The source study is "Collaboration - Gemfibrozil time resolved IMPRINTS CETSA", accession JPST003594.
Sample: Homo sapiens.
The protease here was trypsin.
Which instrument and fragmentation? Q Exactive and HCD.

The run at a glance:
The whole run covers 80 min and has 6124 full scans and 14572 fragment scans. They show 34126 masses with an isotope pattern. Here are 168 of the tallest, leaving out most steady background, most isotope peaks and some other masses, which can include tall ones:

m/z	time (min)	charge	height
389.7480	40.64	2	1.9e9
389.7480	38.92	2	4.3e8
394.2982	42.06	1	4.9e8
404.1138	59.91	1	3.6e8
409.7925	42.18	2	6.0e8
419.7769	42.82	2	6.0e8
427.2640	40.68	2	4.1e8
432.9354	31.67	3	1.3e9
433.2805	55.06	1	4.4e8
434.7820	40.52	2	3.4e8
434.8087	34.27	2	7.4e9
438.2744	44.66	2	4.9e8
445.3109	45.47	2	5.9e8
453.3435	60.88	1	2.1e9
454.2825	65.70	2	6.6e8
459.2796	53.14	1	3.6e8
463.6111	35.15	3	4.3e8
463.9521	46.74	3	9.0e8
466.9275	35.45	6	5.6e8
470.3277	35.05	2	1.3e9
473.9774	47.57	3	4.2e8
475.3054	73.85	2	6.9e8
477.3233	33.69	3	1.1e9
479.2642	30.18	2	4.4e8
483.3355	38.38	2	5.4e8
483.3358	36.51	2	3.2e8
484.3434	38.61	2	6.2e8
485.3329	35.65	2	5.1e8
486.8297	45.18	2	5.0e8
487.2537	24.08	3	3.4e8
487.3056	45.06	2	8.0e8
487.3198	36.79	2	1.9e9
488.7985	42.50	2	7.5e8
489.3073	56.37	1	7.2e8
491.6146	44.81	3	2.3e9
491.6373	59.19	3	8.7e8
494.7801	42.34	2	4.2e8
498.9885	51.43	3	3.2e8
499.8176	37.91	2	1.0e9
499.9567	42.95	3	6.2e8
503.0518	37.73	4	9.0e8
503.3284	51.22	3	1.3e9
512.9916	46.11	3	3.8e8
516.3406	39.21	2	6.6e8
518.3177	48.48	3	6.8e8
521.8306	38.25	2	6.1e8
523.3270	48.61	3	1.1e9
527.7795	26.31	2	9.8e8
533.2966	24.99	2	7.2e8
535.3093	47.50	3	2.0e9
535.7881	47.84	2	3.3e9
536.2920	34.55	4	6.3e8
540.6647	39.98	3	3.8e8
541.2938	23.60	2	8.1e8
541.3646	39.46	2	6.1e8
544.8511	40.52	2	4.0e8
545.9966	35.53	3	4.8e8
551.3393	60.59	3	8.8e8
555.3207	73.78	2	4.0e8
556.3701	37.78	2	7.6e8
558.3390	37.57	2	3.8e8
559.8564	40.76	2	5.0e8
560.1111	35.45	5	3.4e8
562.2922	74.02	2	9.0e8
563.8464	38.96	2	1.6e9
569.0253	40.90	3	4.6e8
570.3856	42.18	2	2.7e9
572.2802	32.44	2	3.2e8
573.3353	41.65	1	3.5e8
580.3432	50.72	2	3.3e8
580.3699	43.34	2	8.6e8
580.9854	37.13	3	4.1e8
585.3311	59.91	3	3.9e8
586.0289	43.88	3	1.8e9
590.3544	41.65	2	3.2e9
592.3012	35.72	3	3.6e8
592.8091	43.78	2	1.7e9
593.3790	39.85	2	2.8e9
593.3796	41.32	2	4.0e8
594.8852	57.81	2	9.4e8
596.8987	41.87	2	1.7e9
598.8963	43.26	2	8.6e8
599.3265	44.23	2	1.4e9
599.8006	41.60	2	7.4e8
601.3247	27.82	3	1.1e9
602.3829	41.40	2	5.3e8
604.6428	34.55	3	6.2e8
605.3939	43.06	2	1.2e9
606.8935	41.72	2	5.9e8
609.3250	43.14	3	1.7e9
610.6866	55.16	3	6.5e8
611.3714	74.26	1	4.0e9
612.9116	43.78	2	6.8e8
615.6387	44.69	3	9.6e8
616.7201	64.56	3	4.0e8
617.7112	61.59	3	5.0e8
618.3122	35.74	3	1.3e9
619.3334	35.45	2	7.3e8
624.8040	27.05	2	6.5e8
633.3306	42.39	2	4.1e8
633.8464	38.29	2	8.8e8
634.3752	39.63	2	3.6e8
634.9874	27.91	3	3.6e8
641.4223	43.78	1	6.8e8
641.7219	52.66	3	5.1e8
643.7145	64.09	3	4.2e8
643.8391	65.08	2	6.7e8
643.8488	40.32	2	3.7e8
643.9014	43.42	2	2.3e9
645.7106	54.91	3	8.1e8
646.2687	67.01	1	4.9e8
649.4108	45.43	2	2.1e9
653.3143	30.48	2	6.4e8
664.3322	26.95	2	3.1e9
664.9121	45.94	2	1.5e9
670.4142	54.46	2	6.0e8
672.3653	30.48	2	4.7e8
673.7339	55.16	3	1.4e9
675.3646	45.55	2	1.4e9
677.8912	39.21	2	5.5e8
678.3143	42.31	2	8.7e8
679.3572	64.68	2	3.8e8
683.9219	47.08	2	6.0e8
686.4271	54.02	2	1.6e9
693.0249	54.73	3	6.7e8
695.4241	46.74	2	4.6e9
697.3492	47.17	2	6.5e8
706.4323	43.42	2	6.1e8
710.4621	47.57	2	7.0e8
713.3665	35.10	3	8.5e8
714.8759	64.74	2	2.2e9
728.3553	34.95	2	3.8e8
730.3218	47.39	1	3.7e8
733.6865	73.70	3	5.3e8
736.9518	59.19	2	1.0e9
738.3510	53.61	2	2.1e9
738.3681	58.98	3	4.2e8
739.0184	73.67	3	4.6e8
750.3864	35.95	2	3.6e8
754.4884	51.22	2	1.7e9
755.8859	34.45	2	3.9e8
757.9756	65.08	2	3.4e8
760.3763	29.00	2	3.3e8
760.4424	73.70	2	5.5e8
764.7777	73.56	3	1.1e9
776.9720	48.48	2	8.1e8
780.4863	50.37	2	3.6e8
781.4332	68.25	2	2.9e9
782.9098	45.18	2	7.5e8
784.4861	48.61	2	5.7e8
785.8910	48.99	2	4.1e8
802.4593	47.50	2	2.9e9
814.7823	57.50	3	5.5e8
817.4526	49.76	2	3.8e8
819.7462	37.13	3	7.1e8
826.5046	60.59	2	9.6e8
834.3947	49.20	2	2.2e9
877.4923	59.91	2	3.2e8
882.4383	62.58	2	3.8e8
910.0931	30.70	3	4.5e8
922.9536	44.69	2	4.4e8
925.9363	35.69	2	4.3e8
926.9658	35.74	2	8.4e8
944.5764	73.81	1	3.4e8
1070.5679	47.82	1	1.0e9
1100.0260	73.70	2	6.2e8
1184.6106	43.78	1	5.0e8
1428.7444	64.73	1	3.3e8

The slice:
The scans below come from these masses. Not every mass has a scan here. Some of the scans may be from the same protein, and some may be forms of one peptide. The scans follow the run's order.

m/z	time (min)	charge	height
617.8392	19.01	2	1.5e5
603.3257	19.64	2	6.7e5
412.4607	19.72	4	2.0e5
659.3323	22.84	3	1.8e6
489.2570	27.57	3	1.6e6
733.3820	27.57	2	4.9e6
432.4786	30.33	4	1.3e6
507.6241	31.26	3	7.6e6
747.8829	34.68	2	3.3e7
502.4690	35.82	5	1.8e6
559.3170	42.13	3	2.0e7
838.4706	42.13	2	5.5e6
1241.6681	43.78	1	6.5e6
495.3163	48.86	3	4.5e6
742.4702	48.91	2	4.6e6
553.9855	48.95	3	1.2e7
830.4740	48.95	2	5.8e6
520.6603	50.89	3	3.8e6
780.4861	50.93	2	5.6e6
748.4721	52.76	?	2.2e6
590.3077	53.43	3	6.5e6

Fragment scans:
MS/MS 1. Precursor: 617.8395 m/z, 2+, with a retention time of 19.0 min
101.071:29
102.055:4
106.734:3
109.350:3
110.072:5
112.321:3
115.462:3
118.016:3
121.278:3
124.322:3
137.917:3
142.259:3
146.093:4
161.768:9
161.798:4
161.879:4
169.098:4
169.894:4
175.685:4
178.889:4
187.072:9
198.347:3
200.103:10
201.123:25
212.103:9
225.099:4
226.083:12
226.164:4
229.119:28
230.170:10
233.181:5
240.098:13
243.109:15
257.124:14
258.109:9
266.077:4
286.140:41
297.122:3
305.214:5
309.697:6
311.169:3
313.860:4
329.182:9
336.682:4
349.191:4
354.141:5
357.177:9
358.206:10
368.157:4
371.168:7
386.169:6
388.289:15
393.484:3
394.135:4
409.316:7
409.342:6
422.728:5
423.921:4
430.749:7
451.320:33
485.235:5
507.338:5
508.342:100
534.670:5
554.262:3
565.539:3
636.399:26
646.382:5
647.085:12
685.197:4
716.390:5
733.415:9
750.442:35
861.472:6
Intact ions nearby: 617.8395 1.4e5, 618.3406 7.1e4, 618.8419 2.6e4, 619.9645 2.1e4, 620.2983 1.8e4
Potential peptides:
1) VEGAQNQGK[TMTpro], probability 99%
Fragment matches: immonium Q = 101.071; immonium E = 102.055; int EG = 187.072; int AQ = 200.103; a2 = 201.123; b2 = 229.119; int EGA-H2O = 240.098; int QN = 243.109; int GAQ = 257.124; int EGA = 258.109; b3 = 286.140; tag ion = 305.214; a4 = 329.182; b4 = 357.177; int QNQ = 371.168; int EGAQ = 386.169; y1 = 451.320; b5 = 485.235; y2 = 508.342; y3 = 636.399; y4-NH3 = 733.415; y4 = 750.442; y5-NH3 = 861.472

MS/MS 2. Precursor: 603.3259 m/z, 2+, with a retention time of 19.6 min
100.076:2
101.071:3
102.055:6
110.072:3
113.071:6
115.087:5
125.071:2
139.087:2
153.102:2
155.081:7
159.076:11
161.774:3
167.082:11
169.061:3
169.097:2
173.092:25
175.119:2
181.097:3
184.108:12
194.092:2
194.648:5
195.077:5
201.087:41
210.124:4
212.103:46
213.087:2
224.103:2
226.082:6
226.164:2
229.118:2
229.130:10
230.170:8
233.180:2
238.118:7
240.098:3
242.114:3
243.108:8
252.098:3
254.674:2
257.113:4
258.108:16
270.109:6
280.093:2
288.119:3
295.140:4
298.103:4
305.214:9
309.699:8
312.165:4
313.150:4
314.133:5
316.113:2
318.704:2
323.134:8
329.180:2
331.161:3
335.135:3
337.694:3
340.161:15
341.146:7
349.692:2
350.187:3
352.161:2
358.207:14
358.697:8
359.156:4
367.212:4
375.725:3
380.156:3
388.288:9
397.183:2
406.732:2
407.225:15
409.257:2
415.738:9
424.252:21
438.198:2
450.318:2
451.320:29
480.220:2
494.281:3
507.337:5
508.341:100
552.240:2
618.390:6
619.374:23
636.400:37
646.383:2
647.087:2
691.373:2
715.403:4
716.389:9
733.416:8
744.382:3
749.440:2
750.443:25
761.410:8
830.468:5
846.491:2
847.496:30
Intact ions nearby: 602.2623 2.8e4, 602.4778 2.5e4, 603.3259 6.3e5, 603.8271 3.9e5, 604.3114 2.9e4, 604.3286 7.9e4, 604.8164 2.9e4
Potential peptides:
1) AEGTPNQGK[TMTpro], probability 99%
Fragment matches: immonium Q = 101.071; immonium E = 102.055; int GT = 159.076; a2 = 173.092; int PN-CO = 184.108; b2 = 201.087; int PN = 212.103; b3-H2O = 240.098; int NQ = 243.108; b3 = 258.108; int EGT-H2O = 270.109; int EGT = 288.119; int TPN-H2O = 295.140; tag ion = 305.214; int TPN = 313.150; a4 = 331.161; int PNQ = 340.161; b4-H2O = 341.146; b4 = 359.156; y4-NH3^2 = 367.212; y4^2 = 375.725; int PNQG = 397.183; y5-NH3^2 = 415.738; y5^2 = 424.252; b5-H2O = 438.198; y1 = 451.320; y7-H2O^2 = 494.281; y2 = 508.341; b6-H2O = 552.240; y3-H2O = 618.390; y3-NH3 = 619.374; y3 = 636.400; y4-NH3 = 733.416; y4 = 750.443; y5-NH3 = 830.468; y5 = 847.496

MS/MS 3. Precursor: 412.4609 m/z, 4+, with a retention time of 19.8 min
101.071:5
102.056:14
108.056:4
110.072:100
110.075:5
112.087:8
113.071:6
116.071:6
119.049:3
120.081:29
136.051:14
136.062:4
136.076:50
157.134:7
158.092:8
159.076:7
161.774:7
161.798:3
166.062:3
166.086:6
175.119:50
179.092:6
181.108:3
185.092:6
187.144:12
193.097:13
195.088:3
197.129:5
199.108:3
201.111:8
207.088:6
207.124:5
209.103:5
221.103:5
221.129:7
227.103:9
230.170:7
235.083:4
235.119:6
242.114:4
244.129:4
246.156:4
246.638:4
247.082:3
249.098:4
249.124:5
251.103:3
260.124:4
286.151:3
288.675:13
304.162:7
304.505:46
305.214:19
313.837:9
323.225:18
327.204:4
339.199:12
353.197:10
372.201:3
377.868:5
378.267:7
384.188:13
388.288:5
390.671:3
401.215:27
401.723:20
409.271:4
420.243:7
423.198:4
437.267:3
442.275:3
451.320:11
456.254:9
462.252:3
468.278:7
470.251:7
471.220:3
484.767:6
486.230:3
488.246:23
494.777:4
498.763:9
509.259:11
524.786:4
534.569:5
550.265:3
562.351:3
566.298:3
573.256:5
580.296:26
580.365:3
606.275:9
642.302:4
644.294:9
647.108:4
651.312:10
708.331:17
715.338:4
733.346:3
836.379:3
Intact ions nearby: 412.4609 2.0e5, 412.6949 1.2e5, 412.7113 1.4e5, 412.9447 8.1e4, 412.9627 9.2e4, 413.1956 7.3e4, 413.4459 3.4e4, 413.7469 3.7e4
Potential peptides:
1) [TMTpro]-DREPHGYSPER, probability 99%
Fragment matches: immonium E = 102.056; immonium H = 110.072; immonium R-NH3 = 112.087; immonium Y = 136.076; y1-NH3 = 158.092; y1 = 175.119; int SP = 185.092; int HG = 195.088; int EP-CO = 199.108; y3^2 = 201.111; int PH-CO = 207.124; int EP = 227.103; int PH = 235.119; int YS = 251.103; y2-H2O = 286.151; b2^2 = 288.675; y2 = 304.162; tag ion = 305.214; b5^3 = 313.837; b3^2 = 353.197; y3-NH3 = 384.188; y3 = 401.215; b4^2 = 401.723; b1 = 420.243; y7^2 = 423.198; b5^2 = 470.251; y4-NH3 = 471.220; y4 = 488.246; b6^2 = 498.763; b7^2 = 580.296; y5 = 651.312; y6 = 708.331

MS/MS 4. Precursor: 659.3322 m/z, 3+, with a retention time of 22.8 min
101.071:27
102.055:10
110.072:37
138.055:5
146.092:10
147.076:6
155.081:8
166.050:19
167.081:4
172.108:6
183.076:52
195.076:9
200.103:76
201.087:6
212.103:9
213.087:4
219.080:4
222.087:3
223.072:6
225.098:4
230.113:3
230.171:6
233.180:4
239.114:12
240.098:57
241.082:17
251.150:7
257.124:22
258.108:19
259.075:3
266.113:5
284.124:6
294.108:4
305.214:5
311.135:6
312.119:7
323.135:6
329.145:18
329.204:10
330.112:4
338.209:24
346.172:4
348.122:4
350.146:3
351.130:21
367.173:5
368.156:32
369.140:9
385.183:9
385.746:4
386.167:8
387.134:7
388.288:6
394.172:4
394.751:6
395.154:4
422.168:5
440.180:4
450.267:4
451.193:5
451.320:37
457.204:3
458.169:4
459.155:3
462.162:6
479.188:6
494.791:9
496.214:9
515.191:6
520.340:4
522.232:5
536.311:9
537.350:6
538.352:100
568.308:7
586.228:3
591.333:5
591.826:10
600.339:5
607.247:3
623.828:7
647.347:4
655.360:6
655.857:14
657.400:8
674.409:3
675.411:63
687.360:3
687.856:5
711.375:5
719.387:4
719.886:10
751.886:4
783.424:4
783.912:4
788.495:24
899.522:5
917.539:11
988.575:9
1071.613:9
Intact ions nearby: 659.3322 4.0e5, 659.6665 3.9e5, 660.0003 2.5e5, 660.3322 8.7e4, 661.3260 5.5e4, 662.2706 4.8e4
Potential peptides:
1) AQEQQQQM[Oxidation]AELHSK[TMTpro], probability 99%
Fragment matches: immonium Q = 101.071; immonium E = 102.055; immonium H = 110.072; a2 = 172.108; b2-NH3 = 183.076; b2 = 200.103; int AE = 201.087; int M[Oxidation]A = 219.080; int HS = 225.098; int QE-CO = 230.113; int QE-H2O = 240.098; int LH = 251.150; int QQ = 257.124; int QE = 258.108; tag ion = 305.214; b3-H2O = 311.135; b3-NH3 = 312.119; b3 = 329.145; y3-H2O^2 = 329.204; int M[Oxidation]AE-H2O = 330.112; y3^2 = 338.209; int M[Oxidation]AE = 348.122; int QEQ-H2O = 368.156; int QQQ = 385.183; y4-H2O^2 = 385.746; int QEQ = 386.167; y4^2 = 394.751; b4-NH3 = 440.180; y5-H2O^2 = 450.267; y1 = 451.320; b4 = 457.204; y6^2 = 494.791; y2-H2O = 520.340; y7-CH4SO^2 = 536.311; y2 = 538.352; y7^2 = 568.308; y8-NH3^2 = 623.828; y3-H2O = 657.400; y3 = 675.411; y9-H2O^2 = 687.360; y9-NH3^2 = 687.856; y10-NH3^2 = 751.886; y4 = 788.495; y5-H2O = 899.522; y5 = 917.539; y6 = 988.575; y7-CH4SO = 1071.613

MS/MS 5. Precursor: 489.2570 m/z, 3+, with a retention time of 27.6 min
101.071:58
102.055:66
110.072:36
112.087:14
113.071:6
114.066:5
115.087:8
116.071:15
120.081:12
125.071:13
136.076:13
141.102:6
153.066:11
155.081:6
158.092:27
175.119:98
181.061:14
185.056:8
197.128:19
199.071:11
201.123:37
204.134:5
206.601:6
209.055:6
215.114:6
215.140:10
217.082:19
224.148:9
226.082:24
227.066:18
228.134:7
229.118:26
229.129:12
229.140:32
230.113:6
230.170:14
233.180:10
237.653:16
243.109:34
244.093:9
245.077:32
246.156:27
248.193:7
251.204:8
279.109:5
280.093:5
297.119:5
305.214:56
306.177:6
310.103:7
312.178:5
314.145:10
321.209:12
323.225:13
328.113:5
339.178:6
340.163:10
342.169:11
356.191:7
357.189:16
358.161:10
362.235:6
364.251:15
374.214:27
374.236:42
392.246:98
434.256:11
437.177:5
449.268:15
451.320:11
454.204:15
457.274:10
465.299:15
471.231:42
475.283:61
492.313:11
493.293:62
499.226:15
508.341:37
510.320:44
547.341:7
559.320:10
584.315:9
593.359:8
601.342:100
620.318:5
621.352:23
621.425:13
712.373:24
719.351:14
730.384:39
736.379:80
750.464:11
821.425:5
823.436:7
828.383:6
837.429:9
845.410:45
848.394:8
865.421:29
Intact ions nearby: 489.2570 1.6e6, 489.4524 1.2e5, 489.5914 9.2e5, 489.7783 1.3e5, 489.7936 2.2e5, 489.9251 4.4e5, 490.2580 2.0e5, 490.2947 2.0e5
Potential peptides:
1) [TMTpro]-STQDEINQAR, probability 99%
Fragment matches: immonium Q = 101.071; immonium E = 102.055; immonium R-NH3 = 112.087; y1-NH3 = 158.092; y1 = 175.119; int NQ-CO = 215.114; int DE-CO = 217.082; int DE-H2O = 227.066; int IN = 228.134; y2-NH3 = 229.129; int TQ = 230.113; int NQ = 243.109; int QD = 244.093; int DE = 245.077; y2 = 246.156; tag ion = 305.214; int NQA = 314.145; int INQ = 356.191; y3-NH3 = 357.189; int DEI = 358.161; a1 = 364.251; y3 = 374.214; b1 = 392.246; a2 = 465.299; y4-NH3 = 471.231; b2-H2O = 475.283; b2 = 493.293; y5-NH3 = 584.315; a3 = 593.359; y5 = 601.342; b3 = 621.352; y6-H2O = 712.373; b4-NH3 = 719.351; y6 = 730.384; b4 = 736.379; y7-NH3 = 828.383; a5 = 837.429; y7 = 845.410; b5-NH3 = 848.394; b5 = 865.421

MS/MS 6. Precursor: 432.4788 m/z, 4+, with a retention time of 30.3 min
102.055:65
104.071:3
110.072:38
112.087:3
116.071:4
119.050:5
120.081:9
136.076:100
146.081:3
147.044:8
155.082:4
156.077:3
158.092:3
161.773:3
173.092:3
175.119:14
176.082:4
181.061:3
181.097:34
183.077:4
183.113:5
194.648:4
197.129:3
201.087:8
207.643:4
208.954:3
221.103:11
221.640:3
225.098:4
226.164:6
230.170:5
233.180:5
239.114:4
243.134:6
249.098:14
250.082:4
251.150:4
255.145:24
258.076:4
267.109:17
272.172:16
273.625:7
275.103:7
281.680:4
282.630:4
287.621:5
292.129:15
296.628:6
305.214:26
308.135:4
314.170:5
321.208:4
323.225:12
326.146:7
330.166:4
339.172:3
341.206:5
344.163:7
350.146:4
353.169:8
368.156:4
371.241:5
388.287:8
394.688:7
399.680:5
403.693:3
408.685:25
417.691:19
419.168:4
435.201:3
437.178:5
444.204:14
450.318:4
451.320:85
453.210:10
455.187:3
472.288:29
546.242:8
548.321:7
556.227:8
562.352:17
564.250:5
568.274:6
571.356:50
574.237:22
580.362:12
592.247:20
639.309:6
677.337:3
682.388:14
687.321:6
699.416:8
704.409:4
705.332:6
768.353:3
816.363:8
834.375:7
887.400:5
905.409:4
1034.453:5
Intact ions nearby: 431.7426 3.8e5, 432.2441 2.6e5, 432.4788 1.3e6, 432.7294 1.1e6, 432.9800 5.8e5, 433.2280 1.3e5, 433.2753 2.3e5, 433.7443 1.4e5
Potential peptides:
1) EHTSHLEAELEK[TMTpro], probability 99%
Fragment matches: a1 = 102.055; immonium H = 110.072; int EA-CO = 173.092; int EA-H2O = 183.077; int EA = 201.087; int SH = 225.098; y1^2 = 226.164; a2 = 239.114; int LE = 243.134; b2-H2O = 249.098; int HL = 251.150; b2 = 267.109; y2-H2O^2 = 281.680; b5-H2O^2 = 287.621; b5^2 = 296.628; tag ion = 305.214; int HTS-H2O = 308.135; int LEA = 314.170; int HTS = 326.146; b6-H2O^2 = 344.163; b3-H2O = 350.146; b6^2 = 353.169; b3 = 368.156; b7-H2O^2 = 408.685; b7^2 = 417.691; b4-H2O = 437.178; b8-H2O^2 = 444.204; y1 = 451.320; b8^2 = 453.210; b4 = 455.187; y2-H2O = 562.352; a5 = 564.250; b5-H2O = 574.237; y2 = 580.362; b5 = 592.247; a6 = 677.337; b6-H2O = 687.321; b6 = 705.332; b7-H2O = 816.363; b7 = 834.375; b8-H2O = 887.400; b8 = 905.409; b9 = 1034.453

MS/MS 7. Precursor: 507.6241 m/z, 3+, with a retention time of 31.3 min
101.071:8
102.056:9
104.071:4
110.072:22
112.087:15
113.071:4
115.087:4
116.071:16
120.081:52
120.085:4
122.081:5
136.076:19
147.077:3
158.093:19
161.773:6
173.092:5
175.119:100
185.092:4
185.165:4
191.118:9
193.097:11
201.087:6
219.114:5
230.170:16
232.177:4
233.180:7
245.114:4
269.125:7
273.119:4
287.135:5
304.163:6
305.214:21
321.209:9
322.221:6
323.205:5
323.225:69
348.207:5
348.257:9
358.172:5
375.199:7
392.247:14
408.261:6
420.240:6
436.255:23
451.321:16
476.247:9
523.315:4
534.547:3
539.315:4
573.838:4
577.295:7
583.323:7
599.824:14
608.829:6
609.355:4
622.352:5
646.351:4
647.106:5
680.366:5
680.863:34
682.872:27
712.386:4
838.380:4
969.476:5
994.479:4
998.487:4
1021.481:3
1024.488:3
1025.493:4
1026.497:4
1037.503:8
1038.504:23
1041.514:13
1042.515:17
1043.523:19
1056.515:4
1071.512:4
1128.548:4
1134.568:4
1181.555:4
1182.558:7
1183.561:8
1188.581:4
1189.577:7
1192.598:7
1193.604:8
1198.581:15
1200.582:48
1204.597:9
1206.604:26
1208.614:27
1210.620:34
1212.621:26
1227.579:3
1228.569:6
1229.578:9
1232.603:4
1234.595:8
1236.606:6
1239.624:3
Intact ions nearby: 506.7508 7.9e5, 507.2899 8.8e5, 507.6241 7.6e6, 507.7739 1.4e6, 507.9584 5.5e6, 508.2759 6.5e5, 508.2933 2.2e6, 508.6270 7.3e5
Potential peptides: unidentified

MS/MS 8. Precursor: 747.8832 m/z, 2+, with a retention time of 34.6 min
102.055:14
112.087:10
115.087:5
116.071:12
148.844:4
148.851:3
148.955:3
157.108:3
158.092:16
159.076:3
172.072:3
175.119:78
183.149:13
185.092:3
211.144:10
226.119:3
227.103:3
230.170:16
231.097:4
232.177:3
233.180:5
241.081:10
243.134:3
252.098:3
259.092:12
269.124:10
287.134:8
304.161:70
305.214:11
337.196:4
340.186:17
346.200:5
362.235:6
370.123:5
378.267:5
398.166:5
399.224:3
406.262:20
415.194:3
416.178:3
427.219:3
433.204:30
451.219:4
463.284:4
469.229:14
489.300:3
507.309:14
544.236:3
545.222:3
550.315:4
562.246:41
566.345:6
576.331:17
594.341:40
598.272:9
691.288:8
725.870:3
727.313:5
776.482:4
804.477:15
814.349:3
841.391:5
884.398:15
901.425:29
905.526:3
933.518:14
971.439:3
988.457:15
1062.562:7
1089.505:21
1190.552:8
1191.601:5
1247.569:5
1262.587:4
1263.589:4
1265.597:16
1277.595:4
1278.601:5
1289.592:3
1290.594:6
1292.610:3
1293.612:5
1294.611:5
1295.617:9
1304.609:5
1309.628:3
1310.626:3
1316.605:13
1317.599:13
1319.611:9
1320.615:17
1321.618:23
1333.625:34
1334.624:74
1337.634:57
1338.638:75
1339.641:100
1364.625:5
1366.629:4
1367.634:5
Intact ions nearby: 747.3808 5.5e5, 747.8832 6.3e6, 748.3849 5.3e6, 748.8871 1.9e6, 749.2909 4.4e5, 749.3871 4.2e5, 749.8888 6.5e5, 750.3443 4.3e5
Potential peptides:
1) [TMTpro]-TTSPLEEEER, probability 99%
Fragment matches: immonium E = 102.055; immonium R-NH3 = 112.087; y1-H2O = 157.108; y1-NH3 = 158.092; y1 = 175.119; y2-NH3 = 287.134; y2 = 304.161; tag ion = 305.214; int PLE = 340.186; a1 = 378.267; int TSPL = 399.224; b1 = 406.262; y3-H2O = 415.194; y3-NH3 = 416.178; int SPLE = 427.219; y3 = 433.204; y7^2 = 451.219; int PLEE = 469.229; b2-H2O = 489.300; b2 = 507.309; y4-H2O = 544.236; y4-NH3 = 545.222; y4 = 562.246; a3 = 566.345; b3-H2O = 576.331; b3 = 594.341; int PLEEE = 598.272; y5 = 691.288; int PLEEEE = 727.313; a5 = 776.482; b5 = 804.477; y7-NH3 = 884.398; y7 = 901.425; a6 = 905.526; b6 = 933.518; y8-NH3 = 971.439; y8 = 988.457; b7 = 1062.562; y9 = 1089.505; b8 = 1191.601

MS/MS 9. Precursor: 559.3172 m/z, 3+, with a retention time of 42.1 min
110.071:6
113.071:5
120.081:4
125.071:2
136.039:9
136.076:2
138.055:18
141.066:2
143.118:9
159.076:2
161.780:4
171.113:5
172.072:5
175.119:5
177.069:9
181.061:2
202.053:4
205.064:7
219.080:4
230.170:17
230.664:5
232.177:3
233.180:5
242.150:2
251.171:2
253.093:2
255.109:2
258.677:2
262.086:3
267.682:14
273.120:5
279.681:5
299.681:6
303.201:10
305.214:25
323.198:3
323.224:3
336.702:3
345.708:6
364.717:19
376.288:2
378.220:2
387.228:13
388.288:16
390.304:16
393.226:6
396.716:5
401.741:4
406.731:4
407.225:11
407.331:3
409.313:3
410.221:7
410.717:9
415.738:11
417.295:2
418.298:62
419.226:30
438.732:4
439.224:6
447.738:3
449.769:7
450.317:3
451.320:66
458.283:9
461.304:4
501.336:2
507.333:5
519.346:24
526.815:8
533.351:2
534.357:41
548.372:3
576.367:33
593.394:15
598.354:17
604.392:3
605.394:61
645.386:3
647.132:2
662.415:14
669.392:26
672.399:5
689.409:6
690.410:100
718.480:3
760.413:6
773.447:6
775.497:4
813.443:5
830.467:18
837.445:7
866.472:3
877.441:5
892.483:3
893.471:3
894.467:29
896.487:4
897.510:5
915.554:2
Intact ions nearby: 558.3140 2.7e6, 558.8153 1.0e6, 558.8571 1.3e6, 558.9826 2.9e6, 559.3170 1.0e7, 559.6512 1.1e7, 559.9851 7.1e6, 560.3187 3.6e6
Potential peptides:
1) [TMTpro]-ITGNM[Oxidation]GLAM[Oxidation]K[TMTpro], probability 99%
Fragment matches: int GLA = 242.150; int TGN-H2O = 255.109; y2-CH4SO^2 = 267.682; int TGN = 273.120; y2^2 = 299.681; tag ion = 305.214; a1 = 390.304; b1 = 418.298; y1 = 451.320; b2-H2O = 501.336; b2 = 519.346; y2-CH4SO = 534.357; a3 = 548.372; b3 = 576.367; y2 = 598.354; y3-CH4SO = 605.394; a4 = 662.415; y3 = 669.392; b4-H2O = 672.399; b4 = 690.410; y4-CH4SO = 718.480; b5-CH4SO = 773.447; y5-CH4SO = 775.497; b6-CH4SO = 830.467; b5 = 837.445; a6 = 866.472; b6-NH3 = 877.441; b6 = 894.467

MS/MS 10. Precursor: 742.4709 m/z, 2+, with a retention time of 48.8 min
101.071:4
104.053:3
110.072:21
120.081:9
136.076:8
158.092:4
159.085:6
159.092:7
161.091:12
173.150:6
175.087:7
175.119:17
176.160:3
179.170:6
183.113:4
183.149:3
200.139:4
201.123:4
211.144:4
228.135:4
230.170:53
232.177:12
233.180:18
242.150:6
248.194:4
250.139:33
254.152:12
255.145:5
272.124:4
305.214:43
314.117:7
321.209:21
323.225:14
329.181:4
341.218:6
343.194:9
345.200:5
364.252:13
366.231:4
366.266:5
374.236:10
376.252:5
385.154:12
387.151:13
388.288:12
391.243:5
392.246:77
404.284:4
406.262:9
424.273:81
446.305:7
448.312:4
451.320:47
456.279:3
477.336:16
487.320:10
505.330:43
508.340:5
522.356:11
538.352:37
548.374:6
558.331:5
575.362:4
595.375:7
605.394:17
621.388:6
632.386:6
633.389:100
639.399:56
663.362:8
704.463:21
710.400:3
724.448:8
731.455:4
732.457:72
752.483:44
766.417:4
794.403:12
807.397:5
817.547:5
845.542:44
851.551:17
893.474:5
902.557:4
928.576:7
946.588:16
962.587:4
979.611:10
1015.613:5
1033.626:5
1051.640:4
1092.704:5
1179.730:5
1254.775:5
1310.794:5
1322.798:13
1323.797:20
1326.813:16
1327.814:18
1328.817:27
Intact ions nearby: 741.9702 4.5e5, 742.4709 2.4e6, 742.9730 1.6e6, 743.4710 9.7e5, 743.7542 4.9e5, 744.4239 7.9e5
Potential peptides:
1) [TMTpro]-SIQVLTSK[TMTpro], probability 99%
Fragment matches: immonium Q = 101.071; int QV-CO = 200.139; int QV = 228.135; int IQ = 242.150; tag ion = 305.214; int IQV = 341.218; a1 = 364.252; b1 = 392.246; y1 = 451.320; a2 = 477.336; b2-H2O = 487.320; b2 = 505.330; y2 = 538.352; a3 = 605.394; y3-H2O = 621.388; b3 = 633.389; y3 = 639.399; a4 = 704.463; b4 = 732.457; y4 = 752.483; a5 = 817.547; b5 = 845.542; y5 = 851.551; b6-H2O = 928.576; b6 = 946.588; y6-NH3 = 962.587; y6 = 979.611; b7-H2O = 1015.613; b7 = 1033.626; y7 = 1092.704

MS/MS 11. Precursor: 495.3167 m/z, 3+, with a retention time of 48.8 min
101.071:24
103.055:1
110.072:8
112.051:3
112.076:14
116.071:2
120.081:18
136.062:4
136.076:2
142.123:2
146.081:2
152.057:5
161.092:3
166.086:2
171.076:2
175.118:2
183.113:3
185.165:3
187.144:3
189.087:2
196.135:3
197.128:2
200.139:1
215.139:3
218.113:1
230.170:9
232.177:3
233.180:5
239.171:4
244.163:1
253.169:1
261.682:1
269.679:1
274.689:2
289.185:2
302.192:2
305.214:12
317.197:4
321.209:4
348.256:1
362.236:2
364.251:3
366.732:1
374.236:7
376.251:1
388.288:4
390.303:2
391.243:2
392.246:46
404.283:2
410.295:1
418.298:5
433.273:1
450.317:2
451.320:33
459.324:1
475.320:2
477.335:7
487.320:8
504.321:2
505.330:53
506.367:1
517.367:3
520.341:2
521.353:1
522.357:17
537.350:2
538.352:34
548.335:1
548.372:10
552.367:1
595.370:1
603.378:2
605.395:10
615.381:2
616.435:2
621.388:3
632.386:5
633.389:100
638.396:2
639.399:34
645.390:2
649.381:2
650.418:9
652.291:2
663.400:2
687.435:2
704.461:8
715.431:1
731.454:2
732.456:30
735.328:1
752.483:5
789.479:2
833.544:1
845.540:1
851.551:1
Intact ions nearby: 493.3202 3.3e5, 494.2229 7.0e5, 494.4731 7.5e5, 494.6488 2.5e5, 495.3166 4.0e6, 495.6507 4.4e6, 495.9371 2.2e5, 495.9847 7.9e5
The same neutral mass as scan 10, in a different charge state and at about the same time. The peaks in common include that scan's b3, b4, b5, y1, y2, y3, y4 and y5.
Potential peptides:
1) [TMTpro]-SIQVLTSK[TMTpro], probability 99%
Fragment matches: immonium Q = 101.071; int TS-CO = 161.092; int TS-H2O = 171.076; int LT-CO = 187.144; int TS = 189.087; int LT-H2O = 197.128; int LT = 215.139; y2^2 = 269.679; tag ion = 305.214; a1 = 364.251; b1 = 392.246; y1 = 451.320; a2 = 477.335; b2-H2O = 487.320; b2 = 505.330; y2-H2O = 520.341; y2 = 538.352; a3 = 605.395; b3-H2O = 615.381; y3-H2O = 621.388; b3 = 633.389; y3 = 639.399; a4 = 704.461; b4-NH3 = 715.431; b4 = 732.456; y4 = 752.483; y5-H2O = 833.544; b5 = 845.540; y5 = 851.551

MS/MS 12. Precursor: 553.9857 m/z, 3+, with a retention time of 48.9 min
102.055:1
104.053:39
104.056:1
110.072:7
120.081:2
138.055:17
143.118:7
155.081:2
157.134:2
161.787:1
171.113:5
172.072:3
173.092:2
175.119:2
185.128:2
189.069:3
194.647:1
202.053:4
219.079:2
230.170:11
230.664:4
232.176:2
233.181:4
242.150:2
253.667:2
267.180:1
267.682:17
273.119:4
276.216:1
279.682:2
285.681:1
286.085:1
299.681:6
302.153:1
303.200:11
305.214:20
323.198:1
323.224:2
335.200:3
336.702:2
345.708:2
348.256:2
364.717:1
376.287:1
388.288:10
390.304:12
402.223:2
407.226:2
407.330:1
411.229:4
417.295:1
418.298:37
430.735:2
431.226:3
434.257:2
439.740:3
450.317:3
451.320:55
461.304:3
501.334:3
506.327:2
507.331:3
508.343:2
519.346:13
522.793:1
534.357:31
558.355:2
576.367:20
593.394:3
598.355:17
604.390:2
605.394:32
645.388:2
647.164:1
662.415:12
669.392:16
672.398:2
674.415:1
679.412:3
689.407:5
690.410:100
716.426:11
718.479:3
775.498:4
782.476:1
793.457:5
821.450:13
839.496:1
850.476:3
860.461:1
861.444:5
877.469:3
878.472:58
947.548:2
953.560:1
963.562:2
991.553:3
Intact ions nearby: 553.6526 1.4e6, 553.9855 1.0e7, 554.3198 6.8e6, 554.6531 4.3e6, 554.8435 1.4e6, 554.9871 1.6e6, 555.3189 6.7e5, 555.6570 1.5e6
Compared with scan 9, the neutral mass is about 15.99 Da lighter. Recurring here: that scan's b1, b2, b3, b4, y1, y2, y2^2 and y3. Shifted by that mass: scan 9's b5 to 821.450, b6 to 878.472.
Potential peptides:
1) [TMTpro]-ITGNMGLAM[Oxidation]K[TMTpro], probability 99%
Fragment matches: immonium M = 104.053; int GL-CO = 143.118; int LA-CO = 157.134; int GL = 171.113; int GN = 172.072; int LA = 185.128; int MG = 189.069; int AM[Oxidation] = 219.079; int GLA = 242.150; y2-CH4SO^2 = 267.682; int TGN = 273.119; y2^2 = 299.681; int MGL = 302.153; y3-CH4SO^2 = 303.200; tag ion = 305.214; y3^2 = 335.200; a1 = 390.304; b1 = 418.298; y1 = 451.320; b2-H2O = 501.334; b2 = 519.346; y2-CH4SO = 534.357; b3-H2O = 558.355; b3 = 576.367; y2 = 598.355; y3-CH4SO = 605.394; a4 = 662.415; y3 = 669.392; b4-H2O = 672.398; b4 = 690.410; y4-CH4SO = 718.479; y5-CH4SO = 775.498; y4 = 782.476; a5 = 793.457; b5 = 821.450; y5 = 839.496; a6 = 850.476; b6-H2O = 860.461; b6-NH3 = 861.444; b6 = 878.472; a7 = 963.562; b7 = 991.553

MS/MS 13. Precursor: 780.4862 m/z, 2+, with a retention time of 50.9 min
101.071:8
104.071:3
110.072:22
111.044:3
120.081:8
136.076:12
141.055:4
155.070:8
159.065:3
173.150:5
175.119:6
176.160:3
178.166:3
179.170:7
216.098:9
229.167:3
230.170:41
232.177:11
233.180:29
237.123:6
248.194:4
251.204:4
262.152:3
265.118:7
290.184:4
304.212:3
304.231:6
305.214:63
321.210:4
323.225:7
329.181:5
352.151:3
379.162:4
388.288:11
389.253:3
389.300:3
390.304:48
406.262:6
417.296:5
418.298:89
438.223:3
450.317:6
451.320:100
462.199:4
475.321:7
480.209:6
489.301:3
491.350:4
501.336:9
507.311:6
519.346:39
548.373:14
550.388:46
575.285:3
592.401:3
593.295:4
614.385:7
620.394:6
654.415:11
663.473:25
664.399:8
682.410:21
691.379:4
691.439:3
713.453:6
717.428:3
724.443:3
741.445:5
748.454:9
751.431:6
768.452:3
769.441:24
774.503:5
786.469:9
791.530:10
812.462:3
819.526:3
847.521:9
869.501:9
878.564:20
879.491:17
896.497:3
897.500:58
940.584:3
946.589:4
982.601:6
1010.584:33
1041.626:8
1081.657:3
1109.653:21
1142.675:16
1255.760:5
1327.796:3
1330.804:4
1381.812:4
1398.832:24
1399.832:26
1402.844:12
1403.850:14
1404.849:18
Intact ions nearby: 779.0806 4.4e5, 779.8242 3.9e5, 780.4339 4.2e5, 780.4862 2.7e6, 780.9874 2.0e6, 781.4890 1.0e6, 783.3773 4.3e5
Potential peptides:
1) [TMTpro]-ITYSQIVK[TMTpro], probability 99%
Fragment matches: immonium Q = 101.071; immonium Y = 136.076; int SQ = 216.098; int TY-CO = 237.123; int TY = 265.118; tag ion = 305.214; int SQI = 329.181; int TYS = 352.151; int YSQ = 379.162; a1 = 390.304; b1 = 418.298; y1 = 451.320; int TYSQ = 480.209; a2 = 491.350; b2-H2O = 501.336; b2 = 519.346; y2 = 550.388; a3 = 654.415; y3 = 663.473; b3-H2O = 664.399; b3 = 682.410; a4 = 741.445; b4-H2O = 751.431; b4 = 769.441; y4-NH3 = 774.503; y4 = 791.530; a5 = 869.501; y5 = 878.564; b5-H2O = 879.491; b5 = 897.500; b6 = 1010.584; y6 = 1041.626; a7 = 1081.657; b7 = 1109.653; y7 = 1142.675

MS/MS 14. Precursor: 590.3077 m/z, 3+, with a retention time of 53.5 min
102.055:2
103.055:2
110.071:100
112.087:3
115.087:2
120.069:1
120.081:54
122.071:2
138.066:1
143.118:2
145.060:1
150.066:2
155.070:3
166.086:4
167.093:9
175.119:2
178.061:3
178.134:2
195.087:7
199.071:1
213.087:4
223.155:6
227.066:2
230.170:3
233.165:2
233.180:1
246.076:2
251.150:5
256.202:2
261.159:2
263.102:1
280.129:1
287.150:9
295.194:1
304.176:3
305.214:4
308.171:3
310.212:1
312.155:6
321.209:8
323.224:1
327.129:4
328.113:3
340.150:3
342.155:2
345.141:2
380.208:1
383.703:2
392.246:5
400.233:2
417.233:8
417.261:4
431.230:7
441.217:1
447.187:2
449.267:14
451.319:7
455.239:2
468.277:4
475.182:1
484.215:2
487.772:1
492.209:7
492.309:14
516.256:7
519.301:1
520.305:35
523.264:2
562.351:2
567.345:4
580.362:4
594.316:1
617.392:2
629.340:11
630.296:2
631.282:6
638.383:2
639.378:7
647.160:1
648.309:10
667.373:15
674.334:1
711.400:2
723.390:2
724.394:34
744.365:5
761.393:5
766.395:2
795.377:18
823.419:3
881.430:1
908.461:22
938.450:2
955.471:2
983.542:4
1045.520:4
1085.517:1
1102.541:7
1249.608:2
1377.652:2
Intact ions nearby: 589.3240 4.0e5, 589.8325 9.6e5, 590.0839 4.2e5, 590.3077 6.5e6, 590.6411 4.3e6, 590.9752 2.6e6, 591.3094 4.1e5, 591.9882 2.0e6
Potential peptides:
1) [TMTpro]-SGAFGHLFRPDNF, probability 99%
Fragment matches: immonium H = 110.071; immonium R-NH3 = 112.087; immonium F = 120.081; y1 = 166.086; int GH-CO = 167.093; int GH = 195.087; int PD = 213.087; int HL-CO = 223.155; int LF-CO = 233.165; int HL = 251.150; int LF = 261.159; y2-NH3 = 263.102; y2 = 280.129; int FR = 304.176; tag ion = 305.214; int GHL = 308.171; int PDN = 327.129; int FGH = 342.155; b1 = 392.246; int LFR = 417.261; b6^2 = 431.230; b2 = 449.267; int FGHL = 455.239; y4-NH3 = 475.182; b7^2 = 487.772; y4 = 492.209; a3 = 492.309; int FRPD = 516.256; b3 = 520.305; y8^2 = 523.264; y5-H2O = 630.296; y5-NH3 = 631.282; a4 = 639.378; y5 = 648.309; b4 = 667.373; b5 = 724.394; y6 = 795.377; y7 = 908.461; y8 = 1045.520; y9-NH3 = 1085.517; y9 = 1102.541; y10 = 1249.608

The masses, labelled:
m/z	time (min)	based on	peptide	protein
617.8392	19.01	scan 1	VEGAQNQGK[TMTpro]	RRBP1
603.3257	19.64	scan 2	AEGTPNQGK[TMTpro]	RRBP1
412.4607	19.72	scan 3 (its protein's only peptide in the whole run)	[TMTpro]-DREPHGYSPER	FBRSL1 (rests on one peptide)
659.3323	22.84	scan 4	AQEQQQQM[Oxidation]AELHSK[TMTpro]	RRBP1
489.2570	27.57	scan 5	[TMTpro]-STQDEINQAR	EPS15L1
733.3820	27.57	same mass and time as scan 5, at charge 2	[TMTpro]-STQDEINQAR	EPS15L1
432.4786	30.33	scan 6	EHTSHLEAELEK[TMTpro]	RRBP1
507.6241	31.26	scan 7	unlabelled	-
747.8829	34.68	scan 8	[TMTpro]-TTSPLEEEER	ACIN1
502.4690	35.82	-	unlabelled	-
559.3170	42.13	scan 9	[TMTpro]-ITGNM[Oxidation]GLAM[Oxidation]K[TMTpro]	SCP2
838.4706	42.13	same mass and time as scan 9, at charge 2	[TMTpro]-ITGNM[Oxidation]GLAM[Oxidation]K[TMTpro]	SCP2
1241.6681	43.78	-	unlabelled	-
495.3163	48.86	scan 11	[TMTpro]-SIQVLTSK[TMTpro]	RRBP1 (or a close relative)
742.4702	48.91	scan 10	[TMTpro]-SIQVLTSK[TMTpro]	RRBP1 (or a close relative)
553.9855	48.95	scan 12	[TMTpro]-ITGNMGLAM[Oxidation]K[TMTpro]	SCP2
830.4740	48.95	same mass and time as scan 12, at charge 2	[TMTpro]-ITGNMGLAM[Oxidation]K[TMTpro]	SCP2
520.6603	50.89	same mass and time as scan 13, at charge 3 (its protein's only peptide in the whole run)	[TMTpro]-ITYSQIVK[TMTpro]	CHML (rests on one peptide)
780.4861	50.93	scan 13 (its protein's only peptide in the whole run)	[TMTpro]-ITYSQIVK[TMTpro]	CHML (rests on one peptide)
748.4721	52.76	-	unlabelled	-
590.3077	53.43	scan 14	[TMTpro]-SGAFGHLFRPDNF	TUBB3

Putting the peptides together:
- Scans 1, 2, 4, 6, 10 and 11: 5 peptides of Ribosome-binding protein 1 (RRBP1, Q9P2E9). These scans cover residues 159-166, 222-230, 302-310, 908-921 and 1196-1207 of its 1410 residues. 1 of the peptides could also come from a close relative.